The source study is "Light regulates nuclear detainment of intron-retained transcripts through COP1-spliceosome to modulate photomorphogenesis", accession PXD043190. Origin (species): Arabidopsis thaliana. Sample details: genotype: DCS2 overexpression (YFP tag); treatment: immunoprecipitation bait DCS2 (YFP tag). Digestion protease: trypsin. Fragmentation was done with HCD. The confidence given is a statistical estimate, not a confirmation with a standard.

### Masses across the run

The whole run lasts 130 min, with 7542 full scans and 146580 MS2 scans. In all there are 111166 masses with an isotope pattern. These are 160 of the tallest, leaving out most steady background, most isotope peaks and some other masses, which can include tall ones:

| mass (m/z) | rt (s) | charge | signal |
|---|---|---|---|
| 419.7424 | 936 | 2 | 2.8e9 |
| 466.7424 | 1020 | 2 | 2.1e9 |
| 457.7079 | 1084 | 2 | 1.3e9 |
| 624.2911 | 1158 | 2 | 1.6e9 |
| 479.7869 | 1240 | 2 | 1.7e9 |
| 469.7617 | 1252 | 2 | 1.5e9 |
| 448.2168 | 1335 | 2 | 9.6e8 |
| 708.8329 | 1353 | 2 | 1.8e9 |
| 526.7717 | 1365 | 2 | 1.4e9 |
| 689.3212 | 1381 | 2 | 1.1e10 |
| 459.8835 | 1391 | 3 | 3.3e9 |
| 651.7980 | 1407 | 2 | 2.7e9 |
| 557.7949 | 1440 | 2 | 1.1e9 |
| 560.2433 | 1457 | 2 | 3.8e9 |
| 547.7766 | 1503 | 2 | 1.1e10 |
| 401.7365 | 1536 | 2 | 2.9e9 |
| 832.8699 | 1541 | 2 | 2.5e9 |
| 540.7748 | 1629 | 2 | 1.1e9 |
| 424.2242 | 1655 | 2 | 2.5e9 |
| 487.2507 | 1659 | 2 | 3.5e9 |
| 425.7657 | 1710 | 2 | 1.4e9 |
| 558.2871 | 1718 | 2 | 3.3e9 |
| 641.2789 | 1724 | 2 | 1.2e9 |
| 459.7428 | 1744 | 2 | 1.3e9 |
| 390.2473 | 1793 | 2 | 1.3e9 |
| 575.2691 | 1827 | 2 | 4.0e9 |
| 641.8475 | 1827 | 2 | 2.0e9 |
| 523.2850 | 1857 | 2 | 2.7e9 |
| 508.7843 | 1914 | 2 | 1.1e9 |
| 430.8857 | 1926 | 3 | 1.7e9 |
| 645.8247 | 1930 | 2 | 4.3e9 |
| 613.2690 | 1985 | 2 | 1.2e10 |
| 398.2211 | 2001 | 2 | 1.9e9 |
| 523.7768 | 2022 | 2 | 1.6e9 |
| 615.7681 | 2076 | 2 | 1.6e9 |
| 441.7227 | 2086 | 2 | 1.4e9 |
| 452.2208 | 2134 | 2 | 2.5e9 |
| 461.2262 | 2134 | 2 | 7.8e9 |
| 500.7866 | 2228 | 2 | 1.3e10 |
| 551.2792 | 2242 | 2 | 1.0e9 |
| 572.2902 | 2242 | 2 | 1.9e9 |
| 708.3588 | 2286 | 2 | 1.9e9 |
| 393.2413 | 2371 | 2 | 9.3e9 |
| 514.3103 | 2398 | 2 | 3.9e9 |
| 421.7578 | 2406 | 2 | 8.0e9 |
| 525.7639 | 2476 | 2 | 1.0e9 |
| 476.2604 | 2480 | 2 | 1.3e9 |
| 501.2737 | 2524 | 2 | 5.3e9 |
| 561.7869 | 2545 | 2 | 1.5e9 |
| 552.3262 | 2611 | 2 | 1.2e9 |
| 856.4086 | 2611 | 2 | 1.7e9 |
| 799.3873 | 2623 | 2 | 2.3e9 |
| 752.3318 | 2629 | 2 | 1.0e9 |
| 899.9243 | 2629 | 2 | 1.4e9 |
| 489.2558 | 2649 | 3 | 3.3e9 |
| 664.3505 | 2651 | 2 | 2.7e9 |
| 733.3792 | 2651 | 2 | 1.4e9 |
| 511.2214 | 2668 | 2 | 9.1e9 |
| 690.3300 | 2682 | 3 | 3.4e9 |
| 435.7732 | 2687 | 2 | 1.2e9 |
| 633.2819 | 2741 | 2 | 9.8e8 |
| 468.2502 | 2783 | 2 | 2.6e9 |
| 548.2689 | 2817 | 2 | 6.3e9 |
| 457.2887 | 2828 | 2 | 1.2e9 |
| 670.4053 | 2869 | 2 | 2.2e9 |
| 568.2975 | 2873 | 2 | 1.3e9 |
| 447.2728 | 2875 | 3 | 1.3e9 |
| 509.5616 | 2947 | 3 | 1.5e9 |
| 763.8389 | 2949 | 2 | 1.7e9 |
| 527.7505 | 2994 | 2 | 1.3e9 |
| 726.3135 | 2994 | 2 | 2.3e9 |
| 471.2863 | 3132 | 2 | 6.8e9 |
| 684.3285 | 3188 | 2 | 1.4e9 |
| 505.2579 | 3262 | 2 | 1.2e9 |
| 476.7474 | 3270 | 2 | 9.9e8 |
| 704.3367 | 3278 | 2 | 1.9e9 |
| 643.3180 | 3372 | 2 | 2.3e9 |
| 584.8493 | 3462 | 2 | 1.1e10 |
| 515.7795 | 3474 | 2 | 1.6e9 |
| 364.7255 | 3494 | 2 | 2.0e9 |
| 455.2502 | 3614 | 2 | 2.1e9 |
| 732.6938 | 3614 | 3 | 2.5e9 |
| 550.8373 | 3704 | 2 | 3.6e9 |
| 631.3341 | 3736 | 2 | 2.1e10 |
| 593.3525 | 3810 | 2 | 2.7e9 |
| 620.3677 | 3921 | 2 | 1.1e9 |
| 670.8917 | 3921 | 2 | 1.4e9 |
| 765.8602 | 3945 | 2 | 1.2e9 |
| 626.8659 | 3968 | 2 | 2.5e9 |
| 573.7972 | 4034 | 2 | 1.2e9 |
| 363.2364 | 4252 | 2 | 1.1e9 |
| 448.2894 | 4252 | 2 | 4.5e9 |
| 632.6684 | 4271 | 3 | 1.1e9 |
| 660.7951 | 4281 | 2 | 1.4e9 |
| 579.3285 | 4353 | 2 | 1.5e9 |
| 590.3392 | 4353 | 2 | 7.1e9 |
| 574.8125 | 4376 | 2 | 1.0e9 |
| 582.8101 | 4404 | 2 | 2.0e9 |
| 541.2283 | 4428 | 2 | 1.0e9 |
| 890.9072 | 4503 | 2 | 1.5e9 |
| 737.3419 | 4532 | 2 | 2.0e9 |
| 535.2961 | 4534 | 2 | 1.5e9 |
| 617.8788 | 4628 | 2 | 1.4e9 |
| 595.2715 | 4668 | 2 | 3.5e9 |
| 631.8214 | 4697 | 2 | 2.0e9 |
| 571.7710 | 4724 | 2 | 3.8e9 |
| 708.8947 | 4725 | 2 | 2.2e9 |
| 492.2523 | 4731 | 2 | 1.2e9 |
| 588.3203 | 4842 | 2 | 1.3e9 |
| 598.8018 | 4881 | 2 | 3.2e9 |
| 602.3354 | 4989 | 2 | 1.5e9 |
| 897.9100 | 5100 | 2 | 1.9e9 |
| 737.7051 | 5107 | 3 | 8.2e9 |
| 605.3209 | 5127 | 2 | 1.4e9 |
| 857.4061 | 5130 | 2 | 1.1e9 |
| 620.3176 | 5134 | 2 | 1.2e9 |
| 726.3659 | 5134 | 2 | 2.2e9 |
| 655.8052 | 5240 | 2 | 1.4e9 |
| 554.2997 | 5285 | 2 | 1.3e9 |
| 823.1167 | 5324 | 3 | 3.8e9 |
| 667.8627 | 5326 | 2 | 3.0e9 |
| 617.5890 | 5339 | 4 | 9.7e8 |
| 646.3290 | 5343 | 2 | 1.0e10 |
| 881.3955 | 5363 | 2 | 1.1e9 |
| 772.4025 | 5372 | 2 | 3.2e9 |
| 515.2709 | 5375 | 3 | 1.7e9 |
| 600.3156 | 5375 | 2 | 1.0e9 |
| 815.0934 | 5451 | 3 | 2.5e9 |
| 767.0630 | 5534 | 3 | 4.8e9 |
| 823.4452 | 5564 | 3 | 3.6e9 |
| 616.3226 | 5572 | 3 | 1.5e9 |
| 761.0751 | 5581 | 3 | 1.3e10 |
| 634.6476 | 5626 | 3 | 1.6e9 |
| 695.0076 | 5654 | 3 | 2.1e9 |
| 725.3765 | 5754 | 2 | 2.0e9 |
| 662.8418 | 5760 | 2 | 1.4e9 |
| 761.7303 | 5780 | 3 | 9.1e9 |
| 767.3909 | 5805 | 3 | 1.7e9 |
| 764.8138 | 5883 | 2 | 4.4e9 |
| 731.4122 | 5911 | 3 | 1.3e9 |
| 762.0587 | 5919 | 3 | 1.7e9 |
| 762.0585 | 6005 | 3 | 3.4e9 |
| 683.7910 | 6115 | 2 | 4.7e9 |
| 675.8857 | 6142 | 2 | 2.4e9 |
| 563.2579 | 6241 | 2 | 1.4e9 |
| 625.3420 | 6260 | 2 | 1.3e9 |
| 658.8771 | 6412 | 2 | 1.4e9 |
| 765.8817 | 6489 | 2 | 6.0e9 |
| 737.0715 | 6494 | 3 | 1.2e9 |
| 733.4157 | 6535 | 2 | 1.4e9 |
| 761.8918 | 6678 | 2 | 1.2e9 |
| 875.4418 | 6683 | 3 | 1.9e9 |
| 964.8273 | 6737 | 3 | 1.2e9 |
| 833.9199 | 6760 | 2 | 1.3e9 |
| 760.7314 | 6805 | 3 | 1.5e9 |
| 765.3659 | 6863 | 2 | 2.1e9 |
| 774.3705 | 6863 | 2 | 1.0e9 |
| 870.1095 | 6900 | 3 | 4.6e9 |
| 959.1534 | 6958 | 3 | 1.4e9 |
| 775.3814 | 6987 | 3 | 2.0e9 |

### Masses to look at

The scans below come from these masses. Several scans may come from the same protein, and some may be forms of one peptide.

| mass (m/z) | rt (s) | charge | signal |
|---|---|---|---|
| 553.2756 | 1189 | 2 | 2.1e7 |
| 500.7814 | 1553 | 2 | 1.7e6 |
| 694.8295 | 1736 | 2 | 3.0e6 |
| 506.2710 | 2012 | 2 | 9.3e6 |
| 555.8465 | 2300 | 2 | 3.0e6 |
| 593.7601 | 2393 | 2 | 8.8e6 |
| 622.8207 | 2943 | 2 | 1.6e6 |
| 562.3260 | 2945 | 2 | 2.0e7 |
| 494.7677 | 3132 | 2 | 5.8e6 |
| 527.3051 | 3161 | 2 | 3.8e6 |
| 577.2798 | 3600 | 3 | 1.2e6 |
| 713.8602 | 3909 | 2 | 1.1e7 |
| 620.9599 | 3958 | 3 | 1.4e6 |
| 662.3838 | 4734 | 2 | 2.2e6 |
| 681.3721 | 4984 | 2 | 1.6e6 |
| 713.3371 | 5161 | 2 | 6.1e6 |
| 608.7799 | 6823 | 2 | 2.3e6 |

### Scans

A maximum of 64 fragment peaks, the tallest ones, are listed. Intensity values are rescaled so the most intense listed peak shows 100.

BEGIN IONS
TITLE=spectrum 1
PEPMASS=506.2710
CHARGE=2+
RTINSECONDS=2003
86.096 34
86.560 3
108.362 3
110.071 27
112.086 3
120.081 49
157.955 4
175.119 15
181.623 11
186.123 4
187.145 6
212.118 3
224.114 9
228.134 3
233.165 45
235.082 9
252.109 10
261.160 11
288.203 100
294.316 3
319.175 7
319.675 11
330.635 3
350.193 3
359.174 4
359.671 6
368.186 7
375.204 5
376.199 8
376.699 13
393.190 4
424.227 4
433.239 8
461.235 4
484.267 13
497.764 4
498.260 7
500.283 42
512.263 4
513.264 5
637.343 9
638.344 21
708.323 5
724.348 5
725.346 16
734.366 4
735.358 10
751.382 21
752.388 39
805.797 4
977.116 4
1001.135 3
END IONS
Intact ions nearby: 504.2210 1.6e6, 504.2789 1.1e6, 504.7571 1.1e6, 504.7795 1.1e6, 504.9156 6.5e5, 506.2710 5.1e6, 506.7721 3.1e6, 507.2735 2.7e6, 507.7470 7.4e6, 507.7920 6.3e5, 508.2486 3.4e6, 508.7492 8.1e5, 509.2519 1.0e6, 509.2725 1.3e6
Assignment: FINHPDLR
Confidence in the match: very likely
From: NADH dehydrogenase [ubiquinone] iron-sulfur protein 3 (NAD9, Q95748)
Marked peaks: 86.096 is Imm-L/I, 110.071 is Imm-H, 112.086 is Imm-R-17, 120.081 is Imm-F, 175.119 is y1, 224.114 is internal NH-28, 228.134 is internal IN, 233.165 is a2, 252.109 is internal NH, 261.160 is b2, 288.203 is y2, 319.175 is y5^2+, 375.204 is b3, 376.199 is y6^2+, 424.227 is y7-17^2+, 484.267 is a4, 497.764 is prec-17^2+, 500.283 is y4, 512.263 is b4, 637.343 is y5, 724.348 is b6, 734.366 is y6-17, 751.382 is y6

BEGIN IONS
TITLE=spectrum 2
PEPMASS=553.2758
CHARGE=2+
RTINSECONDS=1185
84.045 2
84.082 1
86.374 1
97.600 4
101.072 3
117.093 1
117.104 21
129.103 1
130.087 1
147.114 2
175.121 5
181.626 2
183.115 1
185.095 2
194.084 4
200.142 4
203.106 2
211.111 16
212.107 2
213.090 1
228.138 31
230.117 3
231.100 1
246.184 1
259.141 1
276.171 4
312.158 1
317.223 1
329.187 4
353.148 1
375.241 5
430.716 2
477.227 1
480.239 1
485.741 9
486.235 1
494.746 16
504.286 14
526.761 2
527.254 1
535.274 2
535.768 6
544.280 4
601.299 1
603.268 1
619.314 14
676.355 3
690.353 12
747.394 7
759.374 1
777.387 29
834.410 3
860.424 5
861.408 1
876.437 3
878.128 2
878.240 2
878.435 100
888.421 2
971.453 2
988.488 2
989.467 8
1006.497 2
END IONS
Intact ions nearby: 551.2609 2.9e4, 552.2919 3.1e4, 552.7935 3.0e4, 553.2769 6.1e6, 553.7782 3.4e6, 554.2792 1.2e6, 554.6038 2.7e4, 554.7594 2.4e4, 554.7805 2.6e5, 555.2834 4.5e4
Assignment: VQTSADEVTR
Confidence in the match: near certain
From: NADH dehydrogenase [ubiquinone] iron-sulfur protein 3 (NAD9, Q95748)
Marked peaks: 84.045 is Imm-E-18, 101.072 is Imm-Q, 175.121 is y1, 200.142 is a2, 211.111 is b2-17, 212.107 is internal QT-18, 228.138 is b2, 230.117 is internal QT, 259.141 is y2-17, 276.171 is y2, 312.158 is b3-17, 329.187 is b3, 375.241 is y3, 430.716 is y8-18^2+, 494.746 is y9-18^2+, 504.286 is y4, 544.280 is prec-18^2+, 601.299 is y5-18, 619.314 is y5, 690.353 is y6, 759.374 is y7-18, 777.387 is y7, 860.424 is y8-18, 861.408 is y8-17, 878.435 is y8, 988.488 is y9-18, 989.467 is y9-17, 1006.497 is y9

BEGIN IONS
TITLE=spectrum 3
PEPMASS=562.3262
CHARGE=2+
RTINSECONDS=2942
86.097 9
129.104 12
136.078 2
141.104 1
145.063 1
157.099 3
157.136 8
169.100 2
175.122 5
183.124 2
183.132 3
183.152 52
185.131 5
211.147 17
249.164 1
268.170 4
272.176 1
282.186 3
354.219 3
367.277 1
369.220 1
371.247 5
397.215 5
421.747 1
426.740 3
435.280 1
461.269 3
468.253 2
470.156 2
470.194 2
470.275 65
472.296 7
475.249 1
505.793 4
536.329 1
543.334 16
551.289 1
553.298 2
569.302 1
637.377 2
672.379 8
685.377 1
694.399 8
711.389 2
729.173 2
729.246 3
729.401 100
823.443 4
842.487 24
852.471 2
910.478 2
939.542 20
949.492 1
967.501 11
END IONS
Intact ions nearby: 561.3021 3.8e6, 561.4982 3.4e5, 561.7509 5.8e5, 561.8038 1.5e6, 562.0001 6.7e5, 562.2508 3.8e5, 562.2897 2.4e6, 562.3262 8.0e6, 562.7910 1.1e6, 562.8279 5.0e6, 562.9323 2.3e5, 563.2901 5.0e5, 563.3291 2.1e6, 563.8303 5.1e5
Assignment: LAPIGEATPVR
Confidence in the match: near certain
From: Nitrate reductase [NADH] 2 (NIA2, P11035)
Marked peaks: 86.097 is Imm-L/I, 141.104 is internal AP-28, 157.136 is a2, 169.100 is internal AP, 175.122 is y1, 183.152 is internal PI-28, 185.131 is b2, 211.147 is internal PI, 268.170 is internal PIG, 282.186 is b3, 354.219 is y3-17, 369.220 is internal ATPV, 371.247 is y3, 397.215 is internal PIGE, 421.747 is y8^2+, 461.269 is y9-18^2+, 468.253 is internal PIGEA, 470.275 is y9^2+, 472.296 is y4, 505.793 is y10^2+, 543.334 is y5, 569.302 is internal PIGEAT, 672.379 is y6, 711.389 is y7-18, 729.401 is y7, 842.487 is y8, 939.542 is y9

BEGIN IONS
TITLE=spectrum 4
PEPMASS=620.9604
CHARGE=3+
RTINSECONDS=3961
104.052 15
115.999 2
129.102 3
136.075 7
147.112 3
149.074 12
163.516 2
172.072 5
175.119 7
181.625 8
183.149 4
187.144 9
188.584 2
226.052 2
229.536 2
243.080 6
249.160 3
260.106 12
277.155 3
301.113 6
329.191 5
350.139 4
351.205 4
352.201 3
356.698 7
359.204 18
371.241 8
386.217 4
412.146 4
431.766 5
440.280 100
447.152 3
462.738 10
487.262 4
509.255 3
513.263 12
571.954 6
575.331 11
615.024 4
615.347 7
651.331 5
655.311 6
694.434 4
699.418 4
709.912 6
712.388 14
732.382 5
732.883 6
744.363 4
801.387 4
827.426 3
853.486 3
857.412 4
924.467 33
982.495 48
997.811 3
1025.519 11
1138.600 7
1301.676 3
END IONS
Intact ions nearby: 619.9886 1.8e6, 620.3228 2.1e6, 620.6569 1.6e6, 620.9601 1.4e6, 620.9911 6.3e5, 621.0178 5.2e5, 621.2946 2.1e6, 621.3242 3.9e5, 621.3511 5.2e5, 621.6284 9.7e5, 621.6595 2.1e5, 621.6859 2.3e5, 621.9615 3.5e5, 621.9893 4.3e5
Assignment: MQNGEYLTPDHGFPVR
Confidence in the match: near certain
From: Nitrate reductase [NADH] 2 (NIA2, P11035)
Marked peaks: 104.052 is Imm-M, 136.075 is Imm-Y, 175.119 is y1, 243.080 is b2-17, 260.106 is b2, 301.113 is internal NGE, 356.698 is y6^2+, 371.241 is y3, 462.738 is y8^2+, 513.263 is y9^2+, 575.331 is y5, 651.331 is y11^2+, 712.388 is y6, 744.363 is y13^2+, 801.387 is y14^2+, 827.426 is y7, 924.467 is y8, 1025.519 is y9, 1138.600 is y10, 1301.676 is y11

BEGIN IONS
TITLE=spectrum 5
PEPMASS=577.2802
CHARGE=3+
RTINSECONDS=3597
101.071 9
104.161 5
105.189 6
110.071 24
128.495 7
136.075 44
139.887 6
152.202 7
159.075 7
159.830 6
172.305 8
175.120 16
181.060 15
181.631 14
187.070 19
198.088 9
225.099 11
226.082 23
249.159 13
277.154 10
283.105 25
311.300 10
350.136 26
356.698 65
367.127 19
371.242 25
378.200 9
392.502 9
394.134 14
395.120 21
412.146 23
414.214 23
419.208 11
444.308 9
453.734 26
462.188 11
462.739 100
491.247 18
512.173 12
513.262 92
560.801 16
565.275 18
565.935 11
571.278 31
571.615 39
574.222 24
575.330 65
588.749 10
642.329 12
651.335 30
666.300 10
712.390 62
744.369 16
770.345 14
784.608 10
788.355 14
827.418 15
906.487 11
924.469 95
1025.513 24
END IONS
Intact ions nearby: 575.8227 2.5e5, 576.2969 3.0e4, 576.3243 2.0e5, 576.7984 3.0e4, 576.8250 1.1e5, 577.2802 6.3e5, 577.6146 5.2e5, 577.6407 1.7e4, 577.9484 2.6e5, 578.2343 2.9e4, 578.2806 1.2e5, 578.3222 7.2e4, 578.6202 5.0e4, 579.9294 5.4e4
Compared with scan 4, this peptide measures about 131.04 Da lighter. Recurring here: scan 4's y6^2+, y7, y8, y8^2+, y9, y9^2+, y11^2+ and y13^2+.
Assignment: QNGEYLTPDHGFPVR
Confidence in the match: near certain
From: Nitrate reductase [NADH] 2 (NIA2, P11035)
Marked peaks: 101.071 is a1, 110.071 is Imm-H, 136.075 is Imm-Y, 159.075 is internal GE-28, 175.120 is y1, 187.070 is internal GE, 225.099 is b2-18, 226.082 is b2-17, 249.159 is internal YL-28, 277.154 is internal YL, 283.105 is b3-17, 350.136 is internal GEY, 356.698 is y6^2+, 371.242 is y3, 378.200 is internal YLT, 412.146 is b4-17, 414.214 is y7^2+, 453.734 is y8-18^2+, 462.739 is y8^2+, 513.262 is y9^2+, 560.801 is y10-18^2+, 571.278 is prec-18^3+, 571.615 is prec-18^3+ isotope, 574.222 is b5-18, 575.330 is y5, 642.329 is y11-18^2+, 651.335 is y11^2+, 712.390 is y6, 744.369 is y13^2+, 788.355 is b7-18, 827.418 is y7, 924.469 is y8, 1025.513 is y9

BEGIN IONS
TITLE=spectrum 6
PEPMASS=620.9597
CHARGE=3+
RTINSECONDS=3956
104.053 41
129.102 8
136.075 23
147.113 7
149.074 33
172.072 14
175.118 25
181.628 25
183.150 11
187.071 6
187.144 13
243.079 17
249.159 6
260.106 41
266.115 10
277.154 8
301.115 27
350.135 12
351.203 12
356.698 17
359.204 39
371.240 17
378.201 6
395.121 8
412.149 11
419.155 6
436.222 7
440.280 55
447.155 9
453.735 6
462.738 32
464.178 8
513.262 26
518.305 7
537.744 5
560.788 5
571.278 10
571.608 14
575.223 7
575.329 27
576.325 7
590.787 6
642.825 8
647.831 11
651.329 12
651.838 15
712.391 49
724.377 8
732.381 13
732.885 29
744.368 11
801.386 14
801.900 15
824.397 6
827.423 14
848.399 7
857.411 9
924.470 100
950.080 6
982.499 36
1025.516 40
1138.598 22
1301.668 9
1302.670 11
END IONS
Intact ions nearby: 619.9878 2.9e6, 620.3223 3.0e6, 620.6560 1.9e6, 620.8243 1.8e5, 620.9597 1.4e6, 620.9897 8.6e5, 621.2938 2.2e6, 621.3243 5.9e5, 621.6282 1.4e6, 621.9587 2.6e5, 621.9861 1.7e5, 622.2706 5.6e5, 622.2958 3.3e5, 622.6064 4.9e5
The same precursor as scan 4 and at about the same time. The peaks in common include scan 4's y8^2+, y9, y9^2+, y10, y11, y11^2+, y13^2+ and y14^2+.
Assignment: MQNGEYLTPDHGFPVR
Confidence in the match: near certain
From: Nitrate reductase [NADH] 2 (NIA2, P11035)
Marked peaks: 104.053 is Imm-M, 136.075 is Imm-Y, 172.072 is internal NG, 175.118 is y1, 187.071 is internal GE, 243.079 is b2-17, 249.159 is internal YL-28, 260.106 is b2, 277.154 is internal YL, 301.115 is internal NGE, 350.135 is internal GEY, 356.698 is y6^2+, 371.240 is y3, 378.201 is internal YLT, 453.735 is y8-18^2+, 462.738 is y8^2+, 464.178 is internal NGEY, 513.262 is y9^2+, 518.305 is y4, 575.329 is y5, 642.825 is y11-17^2+, 651.329 is y11^2+, 712.391 is y6, 744.368 is y13^2+, 801.386 is y14^2+, 827.423 is y7, 924.470 is y8, 1025.516 is y9, 1138.598 is y10, 1301.668 is y11, 1302.670 is y11 isotope

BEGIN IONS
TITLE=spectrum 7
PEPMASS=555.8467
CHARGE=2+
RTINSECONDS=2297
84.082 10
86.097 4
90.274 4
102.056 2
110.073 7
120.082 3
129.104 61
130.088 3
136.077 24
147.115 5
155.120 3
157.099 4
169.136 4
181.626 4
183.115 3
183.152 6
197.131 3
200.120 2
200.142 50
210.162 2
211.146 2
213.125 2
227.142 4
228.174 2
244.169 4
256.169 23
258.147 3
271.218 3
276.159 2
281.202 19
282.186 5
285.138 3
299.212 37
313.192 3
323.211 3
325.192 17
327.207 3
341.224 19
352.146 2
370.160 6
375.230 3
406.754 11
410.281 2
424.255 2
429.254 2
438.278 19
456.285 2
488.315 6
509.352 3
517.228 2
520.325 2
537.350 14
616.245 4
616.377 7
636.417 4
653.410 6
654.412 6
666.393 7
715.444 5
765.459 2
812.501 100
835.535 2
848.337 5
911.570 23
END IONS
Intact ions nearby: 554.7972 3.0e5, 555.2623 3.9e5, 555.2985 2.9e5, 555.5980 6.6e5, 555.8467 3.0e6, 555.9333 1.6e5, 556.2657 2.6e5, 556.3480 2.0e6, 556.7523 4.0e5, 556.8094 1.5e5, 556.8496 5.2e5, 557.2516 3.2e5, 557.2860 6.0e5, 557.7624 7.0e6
Assignment: AKVPVQLVEK
Confidence in the match: near certain
From: Nitrate reductase [NADH] 2 (NIA2, P11035)
Marked peaks: 84.082 is Imm-K-17, 86.097 is Imm-L/I, 102.056 is Imm-E, 129.104 is y1-18, 130.088 is y1-17, 147.115 is y1, 169.136 is internal VP-28, 183.115 is b2-17, 197.131 is internal VP, 200.142 is b2, 228.174 is internal KV, 258.147 is y2-18, 271.218 is a3, 276.159 is y2, 281.202 is b3-18, 282.186 is b3-17, 299.212 is b3, 325.192 is internal PVQ, 341.224 is internal VQL, 375.230 is y3, 406.754 is y7^2+, 438.278 is internal PVQL, 456.285 is y8^2+, 488.315 is y4, 537.350 is internal PVQLV, 616.377 is y5, 666.393 is internal PVQLVE, 715.444 is y6, 812.501 is y7, 911.570 is y8

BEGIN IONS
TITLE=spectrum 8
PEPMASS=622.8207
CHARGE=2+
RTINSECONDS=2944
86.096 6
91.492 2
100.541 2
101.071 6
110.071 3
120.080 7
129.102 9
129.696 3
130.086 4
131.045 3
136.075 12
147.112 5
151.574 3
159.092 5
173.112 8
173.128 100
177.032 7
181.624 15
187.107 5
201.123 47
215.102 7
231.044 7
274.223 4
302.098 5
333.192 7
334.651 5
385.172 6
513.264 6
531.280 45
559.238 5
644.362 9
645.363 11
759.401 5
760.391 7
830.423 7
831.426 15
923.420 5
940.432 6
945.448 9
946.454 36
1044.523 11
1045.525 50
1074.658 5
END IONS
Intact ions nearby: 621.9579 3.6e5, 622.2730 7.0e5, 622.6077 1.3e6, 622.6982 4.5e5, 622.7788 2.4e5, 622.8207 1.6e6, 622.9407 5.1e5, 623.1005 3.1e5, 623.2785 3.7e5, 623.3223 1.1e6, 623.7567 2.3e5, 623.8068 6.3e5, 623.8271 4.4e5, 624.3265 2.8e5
Assignment: TVVDADLPGTEK
Confidence in the match: near certain
From: Transmembrane protein (Q9FGI8)
Marked peaks: 86.096 is Imm-L/I, 129.102 is y1-18, 130.086 is y1-17, 147.112 is y1, 173.128 is a2, 187.107 is internal VD-28, 201.123 is b2, 215.102 is internal VD, 302.098 is internal DAD, 385.172 is internal PGTE, 513.264 is y5-18, 531.280 is y5, 644.362 is y6, 759.401 is y7, 830.423 is y8, 945.448 is y9, 1044.523 is y10

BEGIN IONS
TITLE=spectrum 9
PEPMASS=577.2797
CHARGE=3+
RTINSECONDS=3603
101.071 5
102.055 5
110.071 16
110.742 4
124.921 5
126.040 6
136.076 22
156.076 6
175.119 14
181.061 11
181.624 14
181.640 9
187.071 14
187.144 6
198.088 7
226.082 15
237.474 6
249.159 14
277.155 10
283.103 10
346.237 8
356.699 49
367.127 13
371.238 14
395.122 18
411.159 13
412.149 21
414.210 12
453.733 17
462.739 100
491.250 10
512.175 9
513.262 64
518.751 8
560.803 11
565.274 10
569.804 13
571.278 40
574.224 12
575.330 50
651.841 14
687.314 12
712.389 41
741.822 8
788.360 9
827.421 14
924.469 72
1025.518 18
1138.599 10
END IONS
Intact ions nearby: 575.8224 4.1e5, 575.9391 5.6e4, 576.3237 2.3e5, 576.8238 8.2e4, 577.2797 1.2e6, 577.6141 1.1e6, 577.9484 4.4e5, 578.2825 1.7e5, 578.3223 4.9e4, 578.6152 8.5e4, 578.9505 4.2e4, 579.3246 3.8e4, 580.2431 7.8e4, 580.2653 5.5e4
Same precursor as scan 5 and at about the same time. The peaks in common include scan 5's y6, y6^2+, y7, y7^2+, y8, y8^2+, y9 and y9^2+.
Assignment: QNGEYLTPDHGFPVR
Confidence in the match: near certain
From: Nitrate reductase [NADH] 2 (NIA2, P11035)
Marked peaks: 101.071 is a1, 102.055 is Imm-E, 110.071 is Imm-H, 136.076 is Imm-Y, 175.119 is y1, 187.071 is internal GE, 226.082 is b2-17, 249.159 is internal YL-28, 277.155 is internal YL, 283.103 is b3-17, 356.699 is y6^2+, 371.238 is y3, 411.159 is b4-18, 412.149 is b4-17, 414.210 is y7^2+, 453.733 is y8-18^2+, 462.739 is y8^2+, 513.262 is y9^2+, 560.803 is y10-18^2+, 569.804 is y10^2+, 571.278 is prec-18^3+, 574.224 is b5-18, 575.330 is y5, 687.314 is b6-18, 712.389 is y6, 788.360 is b7-18, 827.421 is y7, 924.469 is y8, 1025.518 is y9, 1138.599 is y10

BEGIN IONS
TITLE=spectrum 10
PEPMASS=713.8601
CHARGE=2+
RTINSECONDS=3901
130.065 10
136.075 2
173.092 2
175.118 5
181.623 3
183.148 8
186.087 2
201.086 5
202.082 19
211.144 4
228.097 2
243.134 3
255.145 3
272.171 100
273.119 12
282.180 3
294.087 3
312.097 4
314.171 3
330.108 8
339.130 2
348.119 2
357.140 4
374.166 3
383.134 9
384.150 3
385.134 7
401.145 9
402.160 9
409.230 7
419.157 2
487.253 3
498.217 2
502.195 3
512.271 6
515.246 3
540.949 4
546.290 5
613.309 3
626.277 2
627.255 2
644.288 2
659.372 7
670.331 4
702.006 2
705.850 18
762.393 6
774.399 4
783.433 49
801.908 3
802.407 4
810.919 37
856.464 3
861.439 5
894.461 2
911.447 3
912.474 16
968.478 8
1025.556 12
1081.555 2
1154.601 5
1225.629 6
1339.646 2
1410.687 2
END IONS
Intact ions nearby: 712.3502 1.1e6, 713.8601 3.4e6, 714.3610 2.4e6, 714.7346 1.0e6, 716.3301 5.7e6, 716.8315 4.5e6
Assignment: SNAELEPSVLDPR
Confidence in the match: near certain
From: Nitrate reductase [NADH] 2 (NIA2, P11035)
Marked peaks: 173.092 is internal AE-28, 175.118 is y1, 186.087 is internal NA, 201.086 is internal AE, 202.082 is b2, 243.134 is internal EL, 255.145 is y2-17, 272.171 is y2, 273.119 is b3, 314.171 is internal AEL, 374.166 is a4, 384.150 is b4-18, 385.134 is b4-17, 402.160 is b4, 487.253 is a5, 498.217 is b5-17, 512.271 is internal PSVLD, 515.246 is b5, 626.277 is b6-18, 627.255 is b6-17, 644.288 is b6, 783.433 is y7, 894.461 is y8-18, 912.474 is y8, 1025.556 is y9, 1154.601 is y10, 1225.629 is y11

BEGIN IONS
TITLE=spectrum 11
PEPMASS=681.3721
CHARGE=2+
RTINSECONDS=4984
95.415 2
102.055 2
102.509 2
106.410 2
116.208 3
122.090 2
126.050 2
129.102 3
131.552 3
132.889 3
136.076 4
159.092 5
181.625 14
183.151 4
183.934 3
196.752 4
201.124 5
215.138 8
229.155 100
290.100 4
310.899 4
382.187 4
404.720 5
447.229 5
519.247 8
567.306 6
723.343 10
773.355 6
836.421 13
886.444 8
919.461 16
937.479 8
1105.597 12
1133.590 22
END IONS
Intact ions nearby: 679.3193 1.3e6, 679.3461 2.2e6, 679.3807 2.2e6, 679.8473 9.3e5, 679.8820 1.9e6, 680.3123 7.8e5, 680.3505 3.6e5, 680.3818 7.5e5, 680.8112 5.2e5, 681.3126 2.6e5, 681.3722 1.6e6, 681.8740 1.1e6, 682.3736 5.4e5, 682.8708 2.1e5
Assignment: LMHHGFITPVPL
Confidence in the match: near certain
From: Nitrate reductase [NADH] 2 (NIA2, P11035) (or a close relative)
Marked peaks: 215.138 is internal IT, 229.155 is y2, 382.187 is b3, 519.247 is b4, 567.306 is b10^2+, 723.343 is b6, 836.421 is b7, 919.461 is b8-18, 937.479 is b8, 1105.597 is a10, 1133.590 is b10

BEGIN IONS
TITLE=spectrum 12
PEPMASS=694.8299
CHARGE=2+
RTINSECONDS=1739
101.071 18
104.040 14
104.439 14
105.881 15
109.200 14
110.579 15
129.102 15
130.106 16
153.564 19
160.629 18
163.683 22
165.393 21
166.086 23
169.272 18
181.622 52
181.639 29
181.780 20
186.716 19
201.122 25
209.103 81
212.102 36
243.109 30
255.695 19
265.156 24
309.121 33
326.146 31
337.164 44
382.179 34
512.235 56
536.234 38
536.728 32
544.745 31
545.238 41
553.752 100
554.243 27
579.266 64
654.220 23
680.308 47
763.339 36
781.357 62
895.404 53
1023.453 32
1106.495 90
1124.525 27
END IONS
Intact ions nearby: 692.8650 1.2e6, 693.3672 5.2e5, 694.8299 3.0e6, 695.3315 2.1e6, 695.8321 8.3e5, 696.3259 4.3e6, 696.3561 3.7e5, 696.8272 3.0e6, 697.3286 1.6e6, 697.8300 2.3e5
Assignment: AHQNQTTNQTVF
Confidence in the match: near certain
From: Nitrate reductase [NADH] 2 (NIA2, P11035)
Marked peaks: 101.071 is Imm-Q, 166.086 is y1, 201.122 is internal TV, 209.103 is b2, 243.109 is internal QN, 265.156 is y2, 337.164 is b3, 382.179 is b7-18^2+, 512.235 is b9^2+, 553.752 is b10-18^2+, 554.243 is b10-17^2+, 579.266 is b5, 680.308 is b6, 763.339 is b7-18, 781.357 is b7, 895.404 is b8, 1023.453 is b9, 1106.495 is b10-18, 1124.525 is b10

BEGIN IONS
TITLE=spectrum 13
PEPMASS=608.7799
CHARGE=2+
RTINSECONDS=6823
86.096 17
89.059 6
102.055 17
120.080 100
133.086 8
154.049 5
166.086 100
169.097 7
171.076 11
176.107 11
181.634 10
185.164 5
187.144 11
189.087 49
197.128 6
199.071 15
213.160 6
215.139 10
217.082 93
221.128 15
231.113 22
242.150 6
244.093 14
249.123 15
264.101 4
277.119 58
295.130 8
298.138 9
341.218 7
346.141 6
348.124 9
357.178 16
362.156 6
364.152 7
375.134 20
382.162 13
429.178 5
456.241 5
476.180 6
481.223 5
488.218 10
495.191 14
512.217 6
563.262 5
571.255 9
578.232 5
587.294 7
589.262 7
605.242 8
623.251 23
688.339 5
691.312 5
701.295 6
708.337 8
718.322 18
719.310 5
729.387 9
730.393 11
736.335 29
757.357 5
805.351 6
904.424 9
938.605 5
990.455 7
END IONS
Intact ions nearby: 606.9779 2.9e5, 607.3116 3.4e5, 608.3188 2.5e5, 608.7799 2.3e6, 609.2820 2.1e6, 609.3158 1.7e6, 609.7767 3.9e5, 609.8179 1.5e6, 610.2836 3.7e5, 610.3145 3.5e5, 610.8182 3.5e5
Assignment: FTMDQLVSEF
Confidence in the match: near certain
From: Nitrate reductase [NADH] 2 (NIA2, P11035)
Marked peaks: 86.096 is Imm-L/I, 102.055 is Imm-E, 120.080 is Imm-F, 166.086 is y1, 185.164 is internal LV-28, 189.087 is internal SE-28, 199.071 is internal SE-18, 213.160 is internal LV, 217.082 is internal SE, 221.128 is a2, 231.113 is b2-18, 242.150 is internal QL, 244.093 is internal DQ, 249.123 is b2, 277.119 is y2-18, 295.130 is y2, 341.218 is internal QLV, 348.124 is internal TMD, 357.178 is internal DQL, 362.156 is b3-18, 364.152 is y3-18, 375.134 is internal MDQ, 382.162 is y3, 476.180 is internal TMDQ, 481.223 is y4, 488.218 is internal MDQL, 495.191 is b4, 605.242 is b5-18, 623.251 is b5, 708.337 is a6, 718.322 is b6-18, 719.310 is b6-17, 736.335 is b6, 904.424 is b8-18

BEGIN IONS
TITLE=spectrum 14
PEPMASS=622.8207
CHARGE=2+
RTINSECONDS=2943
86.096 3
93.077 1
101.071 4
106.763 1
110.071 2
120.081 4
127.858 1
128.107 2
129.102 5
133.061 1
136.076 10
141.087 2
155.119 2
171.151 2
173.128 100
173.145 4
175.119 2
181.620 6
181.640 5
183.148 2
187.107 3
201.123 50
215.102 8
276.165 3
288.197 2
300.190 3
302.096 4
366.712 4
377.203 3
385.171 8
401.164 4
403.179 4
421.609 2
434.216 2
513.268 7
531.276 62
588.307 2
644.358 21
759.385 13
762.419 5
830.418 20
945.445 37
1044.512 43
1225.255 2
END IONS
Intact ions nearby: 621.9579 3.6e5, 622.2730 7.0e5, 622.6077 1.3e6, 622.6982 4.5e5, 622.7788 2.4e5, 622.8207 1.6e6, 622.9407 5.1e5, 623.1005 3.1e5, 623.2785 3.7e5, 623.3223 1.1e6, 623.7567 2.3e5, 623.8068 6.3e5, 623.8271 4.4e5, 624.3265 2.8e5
Same precursor as scan 8 and at about the same time. Recurring here: that scan's b2, y5, y6, y7, y8, y9 and y10.
Assignment: TVVDADLPGTEK
Confidence in the match: near certain
From: Transmembrane protein (Q9FGI8)
Marked peaks: 86.096 is Imm-L/I, 129.102 is y1-18, 173.128 is a2, 187.107 is internal VD-28, 201.123 is b2, 215.102 is internal VD, 300.190 is b3, 302.096 is internal DAD, 377.203 is y3, 385.171 is internal PGTE, 401.164 is internal VDAD, 434.216 is y4, 513.268 is y5-18, 531.276 is y5, 644.358 is y6, 759.385 is y7, 830.418 is y8, 945.445 is y9, 1044.512 is y10

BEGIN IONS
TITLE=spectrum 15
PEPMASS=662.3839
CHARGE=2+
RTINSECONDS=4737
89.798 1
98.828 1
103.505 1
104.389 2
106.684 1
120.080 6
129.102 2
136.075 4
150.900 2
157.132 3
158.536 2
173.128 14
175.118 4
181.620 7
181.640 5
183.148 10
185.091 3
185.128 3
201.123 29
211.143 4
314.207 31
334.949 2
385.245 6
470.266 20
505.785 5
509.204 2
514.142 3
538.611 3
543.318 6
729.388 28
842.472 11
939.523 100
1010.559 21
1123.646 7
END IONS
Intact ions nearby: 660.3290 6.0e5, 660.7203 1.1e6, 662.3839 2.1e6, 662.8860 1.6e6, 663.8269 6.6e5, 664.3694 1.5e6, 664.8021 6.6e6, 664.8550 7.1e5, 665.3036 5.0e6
Relative to scan 3, the neutral mass is about 200.12 Da heavier. The peaks in common include scan 3's y1, y7, y8, y9, y9^2+ and y10^2+. Moved by the same mass: scan 3's b2 to 385.245 (b4 here).
Assignment: SLLAPIGEATPVR
Confidence in the match: near certain
From: Nitrate reductase [NADH] 2 (NIA2, P11035)
Marked peaks: 157.132 is internal LA-28, 173.128 is a2, 175.118 is y1, 183.148 is internal PI-28, 185.128 is internal LA, 201.123 is b2, 211.143 is internal PI, 314.207 is b3, 385.245 is b4, 470.266 is y9^2+, 505.785 is y10^2+, 729.388 is y7, 842.472 is y8, 939.523 is y9, 1010.559 is y10, 1123.646 is y11

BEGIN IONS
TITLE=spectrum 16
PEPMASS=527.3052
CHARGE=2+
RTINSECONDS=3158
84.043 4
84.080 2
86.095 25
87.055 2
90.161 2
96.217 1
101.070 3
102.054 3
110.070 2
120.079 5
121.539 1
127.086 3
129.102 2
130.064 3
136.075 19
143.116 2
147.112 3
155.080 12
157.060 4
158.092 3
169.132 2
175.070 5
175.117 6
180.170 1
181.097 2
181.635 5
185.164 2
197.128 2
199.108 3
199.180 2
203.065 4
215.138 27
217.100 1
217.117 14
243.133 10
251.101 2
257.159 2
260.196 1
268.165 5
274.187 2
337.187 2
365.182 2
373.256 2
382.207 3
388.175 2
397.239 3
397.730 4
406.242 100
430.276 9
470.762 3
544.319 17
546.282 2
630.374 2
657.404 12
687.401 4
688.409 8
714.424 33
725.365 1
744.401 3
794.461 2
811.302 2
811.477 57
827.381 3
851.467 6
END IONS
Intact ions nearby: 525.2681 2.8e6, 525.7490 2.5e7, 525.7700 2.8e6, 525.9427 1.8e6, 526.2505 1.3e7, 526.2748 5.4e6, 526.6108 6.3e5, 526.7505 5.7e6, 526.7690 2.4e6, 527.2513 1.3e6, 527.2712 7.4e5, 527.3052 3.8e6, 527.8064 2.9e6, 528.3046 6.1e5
Assignment: LEPGLNGVVR
Confidence in the match: near certain
From: Nitrate reductase [NADH] 2 (NIA2, P11035)
Marked peaks: 84.043 is Imm-E-18, 86.095 is Imm-L/I, 87.055 is Imm-N, 102.054 is Imm-E, 127.086 is internal PG-28, 155.080 is internal PG, 158.092 is y1-17, 175.117 is y1, 215.138 is a2, 243.133 is b2, 257.159 is y2-17, 268.165 is internal PGL, 274.187 is y2, 373.256 is y3, 382.207 is internal PGLN, 397.730 is y8-17^2+, 406.242 is y8^2+, 430.276 is y4, 470.762 is y9^2+, 544.319 is y5, 657.404 is y6, 714.424 is y7, 811.477 is y8

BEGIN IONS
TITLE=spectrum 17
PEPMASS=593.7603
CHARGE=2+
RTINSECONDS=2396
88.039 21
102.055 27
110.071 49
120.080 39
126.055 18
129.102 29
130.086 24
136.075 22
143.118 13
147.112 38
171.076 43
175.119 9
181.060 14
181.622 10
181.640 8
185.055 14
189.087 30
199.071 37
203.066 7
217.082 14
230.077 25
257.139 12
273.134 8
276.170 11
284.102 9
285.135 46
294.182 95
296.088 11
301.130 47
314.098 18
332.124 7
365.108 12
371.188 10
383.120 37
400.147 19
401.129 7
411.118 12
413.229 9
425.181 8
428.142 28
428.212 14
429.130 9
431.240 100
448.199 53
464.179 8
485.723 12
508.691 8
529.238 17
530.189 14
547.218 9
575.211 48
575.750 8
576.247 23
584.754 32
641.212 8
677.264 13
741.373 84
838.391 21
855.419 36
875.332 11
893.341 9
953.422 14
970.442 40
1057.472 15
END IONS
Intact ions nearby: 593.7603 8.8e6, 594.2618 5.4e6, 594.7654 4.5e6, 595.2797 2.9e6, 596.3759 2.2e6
Assignment: ESDNFYHFK
Confidence in the match: near certain
From: Nitrate reductase [NADH] 2 (NIA2, P11035)
Marked peaks: 88.039 is Imm-D, 102.055 is a1, 110.071 is Imm-H, 120.080 is Imm-F, 129.102 is y1-18, 130.086 is y1-17, 136.075 is Imm-Y, 147.112 is y1, 185.055 is internal SD-18, 189.087 is a2, 199.071 is b2-18, 203.066 is internal SD, 217.082 is b2, 230.077 is internal DN, 257.139 is internal HF-28, 273.134 is internal YH-28, 276.170 is y2-18, 285.135 is internal HF, 294.182 is y2, 301.130 is internal YH, 314.098 is b3-18, 371.188 is y5^2+, 413.229 is y3-18, 425.181 is internal NFY, 428.142 is b4-18, 428.212 is y6^2+, 429.130 is b4-17, 431.240 is y3, 448.199 is internal FYH, 464.179 is internal SDNF, 485.723 is y7^2+, 529.238 is y8^2+, 575.211 is b5-18, 584.754 is prec-18^2+, 741.373 is y5, 838.391 is y6-17, 855.419 is y6, 875.332 is b7-18, 893.341 is b7, 953.422 is y7-17, 970.442 is y7, 1057.472 is y8

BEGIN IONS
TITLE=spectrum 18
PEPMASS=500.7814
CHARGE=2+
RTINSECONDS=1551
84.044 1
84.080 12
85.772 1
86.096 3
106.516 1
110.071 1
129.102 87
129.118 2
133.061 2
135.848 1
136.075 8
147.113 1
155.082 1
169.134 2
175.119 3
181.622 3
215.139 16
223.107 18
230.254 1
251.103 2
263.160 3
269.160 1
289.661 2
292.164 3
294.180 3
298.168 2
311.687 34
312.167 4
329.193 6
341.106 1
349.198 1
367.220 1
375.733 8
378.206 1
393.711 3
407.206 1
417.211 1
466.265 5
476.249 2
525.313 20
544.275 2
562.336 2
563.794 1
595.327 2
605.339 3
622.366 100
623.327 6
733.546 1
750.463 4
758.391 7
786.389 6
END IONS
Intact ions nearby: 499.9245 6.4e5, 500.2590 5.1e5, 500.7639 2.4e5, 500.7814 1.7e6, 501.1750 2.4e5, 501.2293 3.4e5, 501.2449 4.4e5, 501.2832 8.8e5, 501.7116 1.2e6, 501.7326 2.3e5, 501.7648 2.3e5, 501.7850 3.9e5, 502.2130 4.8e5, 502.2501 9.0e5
Assignment: SYKPPVPGR
Confidence in the match: near certain
From: Nitrate reductase [NADH] 2 (NIA2, P11035)
Marked peaks: 84.080 is Imm-K-17, 136.075 is Imm-Y, 155.082 is internal PG, 175.119 is y1, 223.107 is a2, 251.103 is b2, 263.160 is y5^2+, 292.164 is internal YK, 294.180 is internal PPV, 311.687 is y6^2+, 312.167 is y3-17, 329.193 is y3, 367.220 is y7-17^2+, 375.733 is y7^2+, 476.249 is b4, 525.313 is y5, 605.339 is y6-17, 622.366 is y6, 750.463 is y7

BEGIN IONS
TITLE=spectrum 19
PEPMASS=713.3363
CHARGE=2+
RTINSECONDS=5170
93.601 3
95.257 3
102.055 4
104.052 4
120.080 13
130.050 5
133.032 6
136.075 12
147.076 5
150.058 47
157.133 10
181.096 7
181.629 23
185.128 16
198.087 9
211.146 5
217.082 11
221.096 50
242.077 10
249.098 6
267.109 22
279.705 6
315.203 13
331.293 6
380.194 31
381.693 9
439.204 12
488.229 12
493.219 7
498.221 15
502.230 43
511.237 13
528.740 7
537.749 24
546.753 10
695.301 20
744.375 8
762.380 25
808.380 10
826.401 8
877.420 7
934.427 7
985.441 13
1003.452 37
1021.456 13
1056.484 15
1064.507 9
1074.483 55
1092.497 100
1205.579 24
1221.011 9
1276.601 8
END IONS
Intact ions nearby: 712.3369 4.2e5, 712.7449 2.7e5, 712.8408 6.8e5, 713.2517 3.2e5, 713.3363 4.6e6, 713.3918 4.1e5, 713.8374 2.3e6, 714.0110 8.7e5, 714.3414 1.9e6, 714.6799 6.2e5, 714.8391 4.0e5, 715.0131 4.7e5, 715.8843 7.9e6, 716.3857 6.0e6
Assignment: EHIPDGLDGSALAM
Confidence in the match: near certain
From: Nitrate reductase [NADH] 2 (NIA2, P11035)
Marked peaks: 102.055 is a1, 104.052 is Imm-M, 150.058 is y1, 157.133 is internal AL-28, 185.128 is internal AL, 211.146 is internal IP, 221.096 is y2, 249.098 is b2-18, 267.109 is b2, 380.194 is b3, 381.693 is b7^2+, 439.204 is b8^2+, 498.221 is internal PDGLD, 502.230 is b10-18^2+, 511.237 is b10^2+, 537.749 is b11-18^2+, 546.753 is b11^2+, 744.375 is b7-18, 762.380 is b7, 934.427 is b9, 1003.452 is b10-18, 1021.456 is b10, 1064.507 is a11, 1074.483 is b11-18, 1092.497 is b11, 1205.579 is b12

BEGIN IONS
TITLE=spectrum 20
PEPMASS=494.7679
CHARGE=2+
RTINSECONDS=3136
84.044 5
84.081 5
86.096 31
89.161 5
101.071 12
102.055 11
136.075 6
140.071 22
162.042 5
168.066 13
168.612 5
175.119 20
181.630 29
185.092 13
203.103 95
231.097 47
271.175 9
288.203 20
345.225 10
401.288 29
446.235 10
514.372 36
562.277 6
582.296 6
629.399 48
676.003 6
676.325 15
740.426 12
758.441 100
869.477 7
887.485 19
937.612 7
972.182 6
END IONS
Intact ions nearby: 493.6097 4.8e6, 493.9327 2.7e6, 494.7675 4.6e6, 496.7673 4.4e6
Assignment: TEEDILLR
Confidence in the match: near certain
From: Nitrate reductase [NADH] 2 (NIA2, P11035) (or a close relative)
Marked peaks: 84.044 is Imm-E-18, 86.096 is Imm-L/I, 102.055 is Imm-E, 175.119 is y1, 203.103 is a2, 231.097 is b2, 271.175 is y2-17, 288.203 is y2, 401.288 is y3, 514.372 is y4, 629.399 is y5, 740.426 is y6-18, 758.441 is y6, 869.477 is y7-18, 887.485 is y7

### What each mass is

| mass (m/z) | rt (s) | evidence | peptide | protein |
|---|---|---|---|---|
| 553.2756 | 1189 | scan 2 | VQTSADEVTR | NAD9 |
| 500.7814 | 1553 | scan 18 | SYKPPVPGR | NIA2 |
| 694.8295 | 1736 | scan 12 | AHQNQTTNQTVF | NIA2 |
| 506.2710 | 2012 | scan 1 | FINHPDLR | NAD9 |
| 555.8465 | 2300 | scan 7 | AKVPVQLVEK | NIA2 |
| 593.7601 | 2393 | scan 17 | ESDNFYHFK | NIA2 |
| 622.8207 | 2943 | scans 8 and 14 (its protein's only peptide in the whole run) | TVVDADLPGTEK | Transmembrane protein (Q9FGI8) (rests on one peptide) |
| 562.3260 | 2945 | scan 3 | LAPIGEATPVR | NIA2 |
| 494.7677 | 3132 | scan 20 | TEEDILLR | NIA2 (or a close relative) |
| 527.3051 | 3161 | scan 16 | LEPGLNGVVR | NIA2 |
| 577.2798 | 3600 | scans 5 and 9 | QNGEYLTPDHGFPVR | NIA2 |
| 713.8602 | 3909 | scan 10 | SNAELEPSVLDPR | NIA2 |
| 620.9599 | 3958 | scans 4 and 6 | MQNGEYLTPDHGFPVR | NIA2 |
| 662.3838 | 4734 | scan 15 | SLLAPIGEATPVR | NIA2 |
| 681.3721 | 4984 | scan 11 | LMHHGFITPVPL | NIA2 (or a close relative) |
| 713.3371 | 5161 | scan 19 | EHIPDGLDGSALAM | NIA2 |
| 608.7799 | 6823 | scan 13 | FTMDQLVSEF | NIA2 |

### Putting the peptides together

- Scans 1 and 2: 2 peptides of NADH dehydrogenase [ubiquinone] iron-sulfur protein 3 (NAD9, Q95748). These scans cover residues 88-97 and 123-130 of its 190 residues.
- Scans 3, 4, 5, 6, 7, 9, 10, 11, 12, 13, 15, 16, 17, 18, 19 and 20: 14 peptides of Nitrate reductase [NADH] 2 (NIA2, P11035). These scans cover residues 13-31, 37-48, 84-96, 129-140, 171-180, 284-299, 323-331, 640-652, 661-670, 826-833 and 874-887 of its 917 residues. 2 of the peptides could also come from a close relative.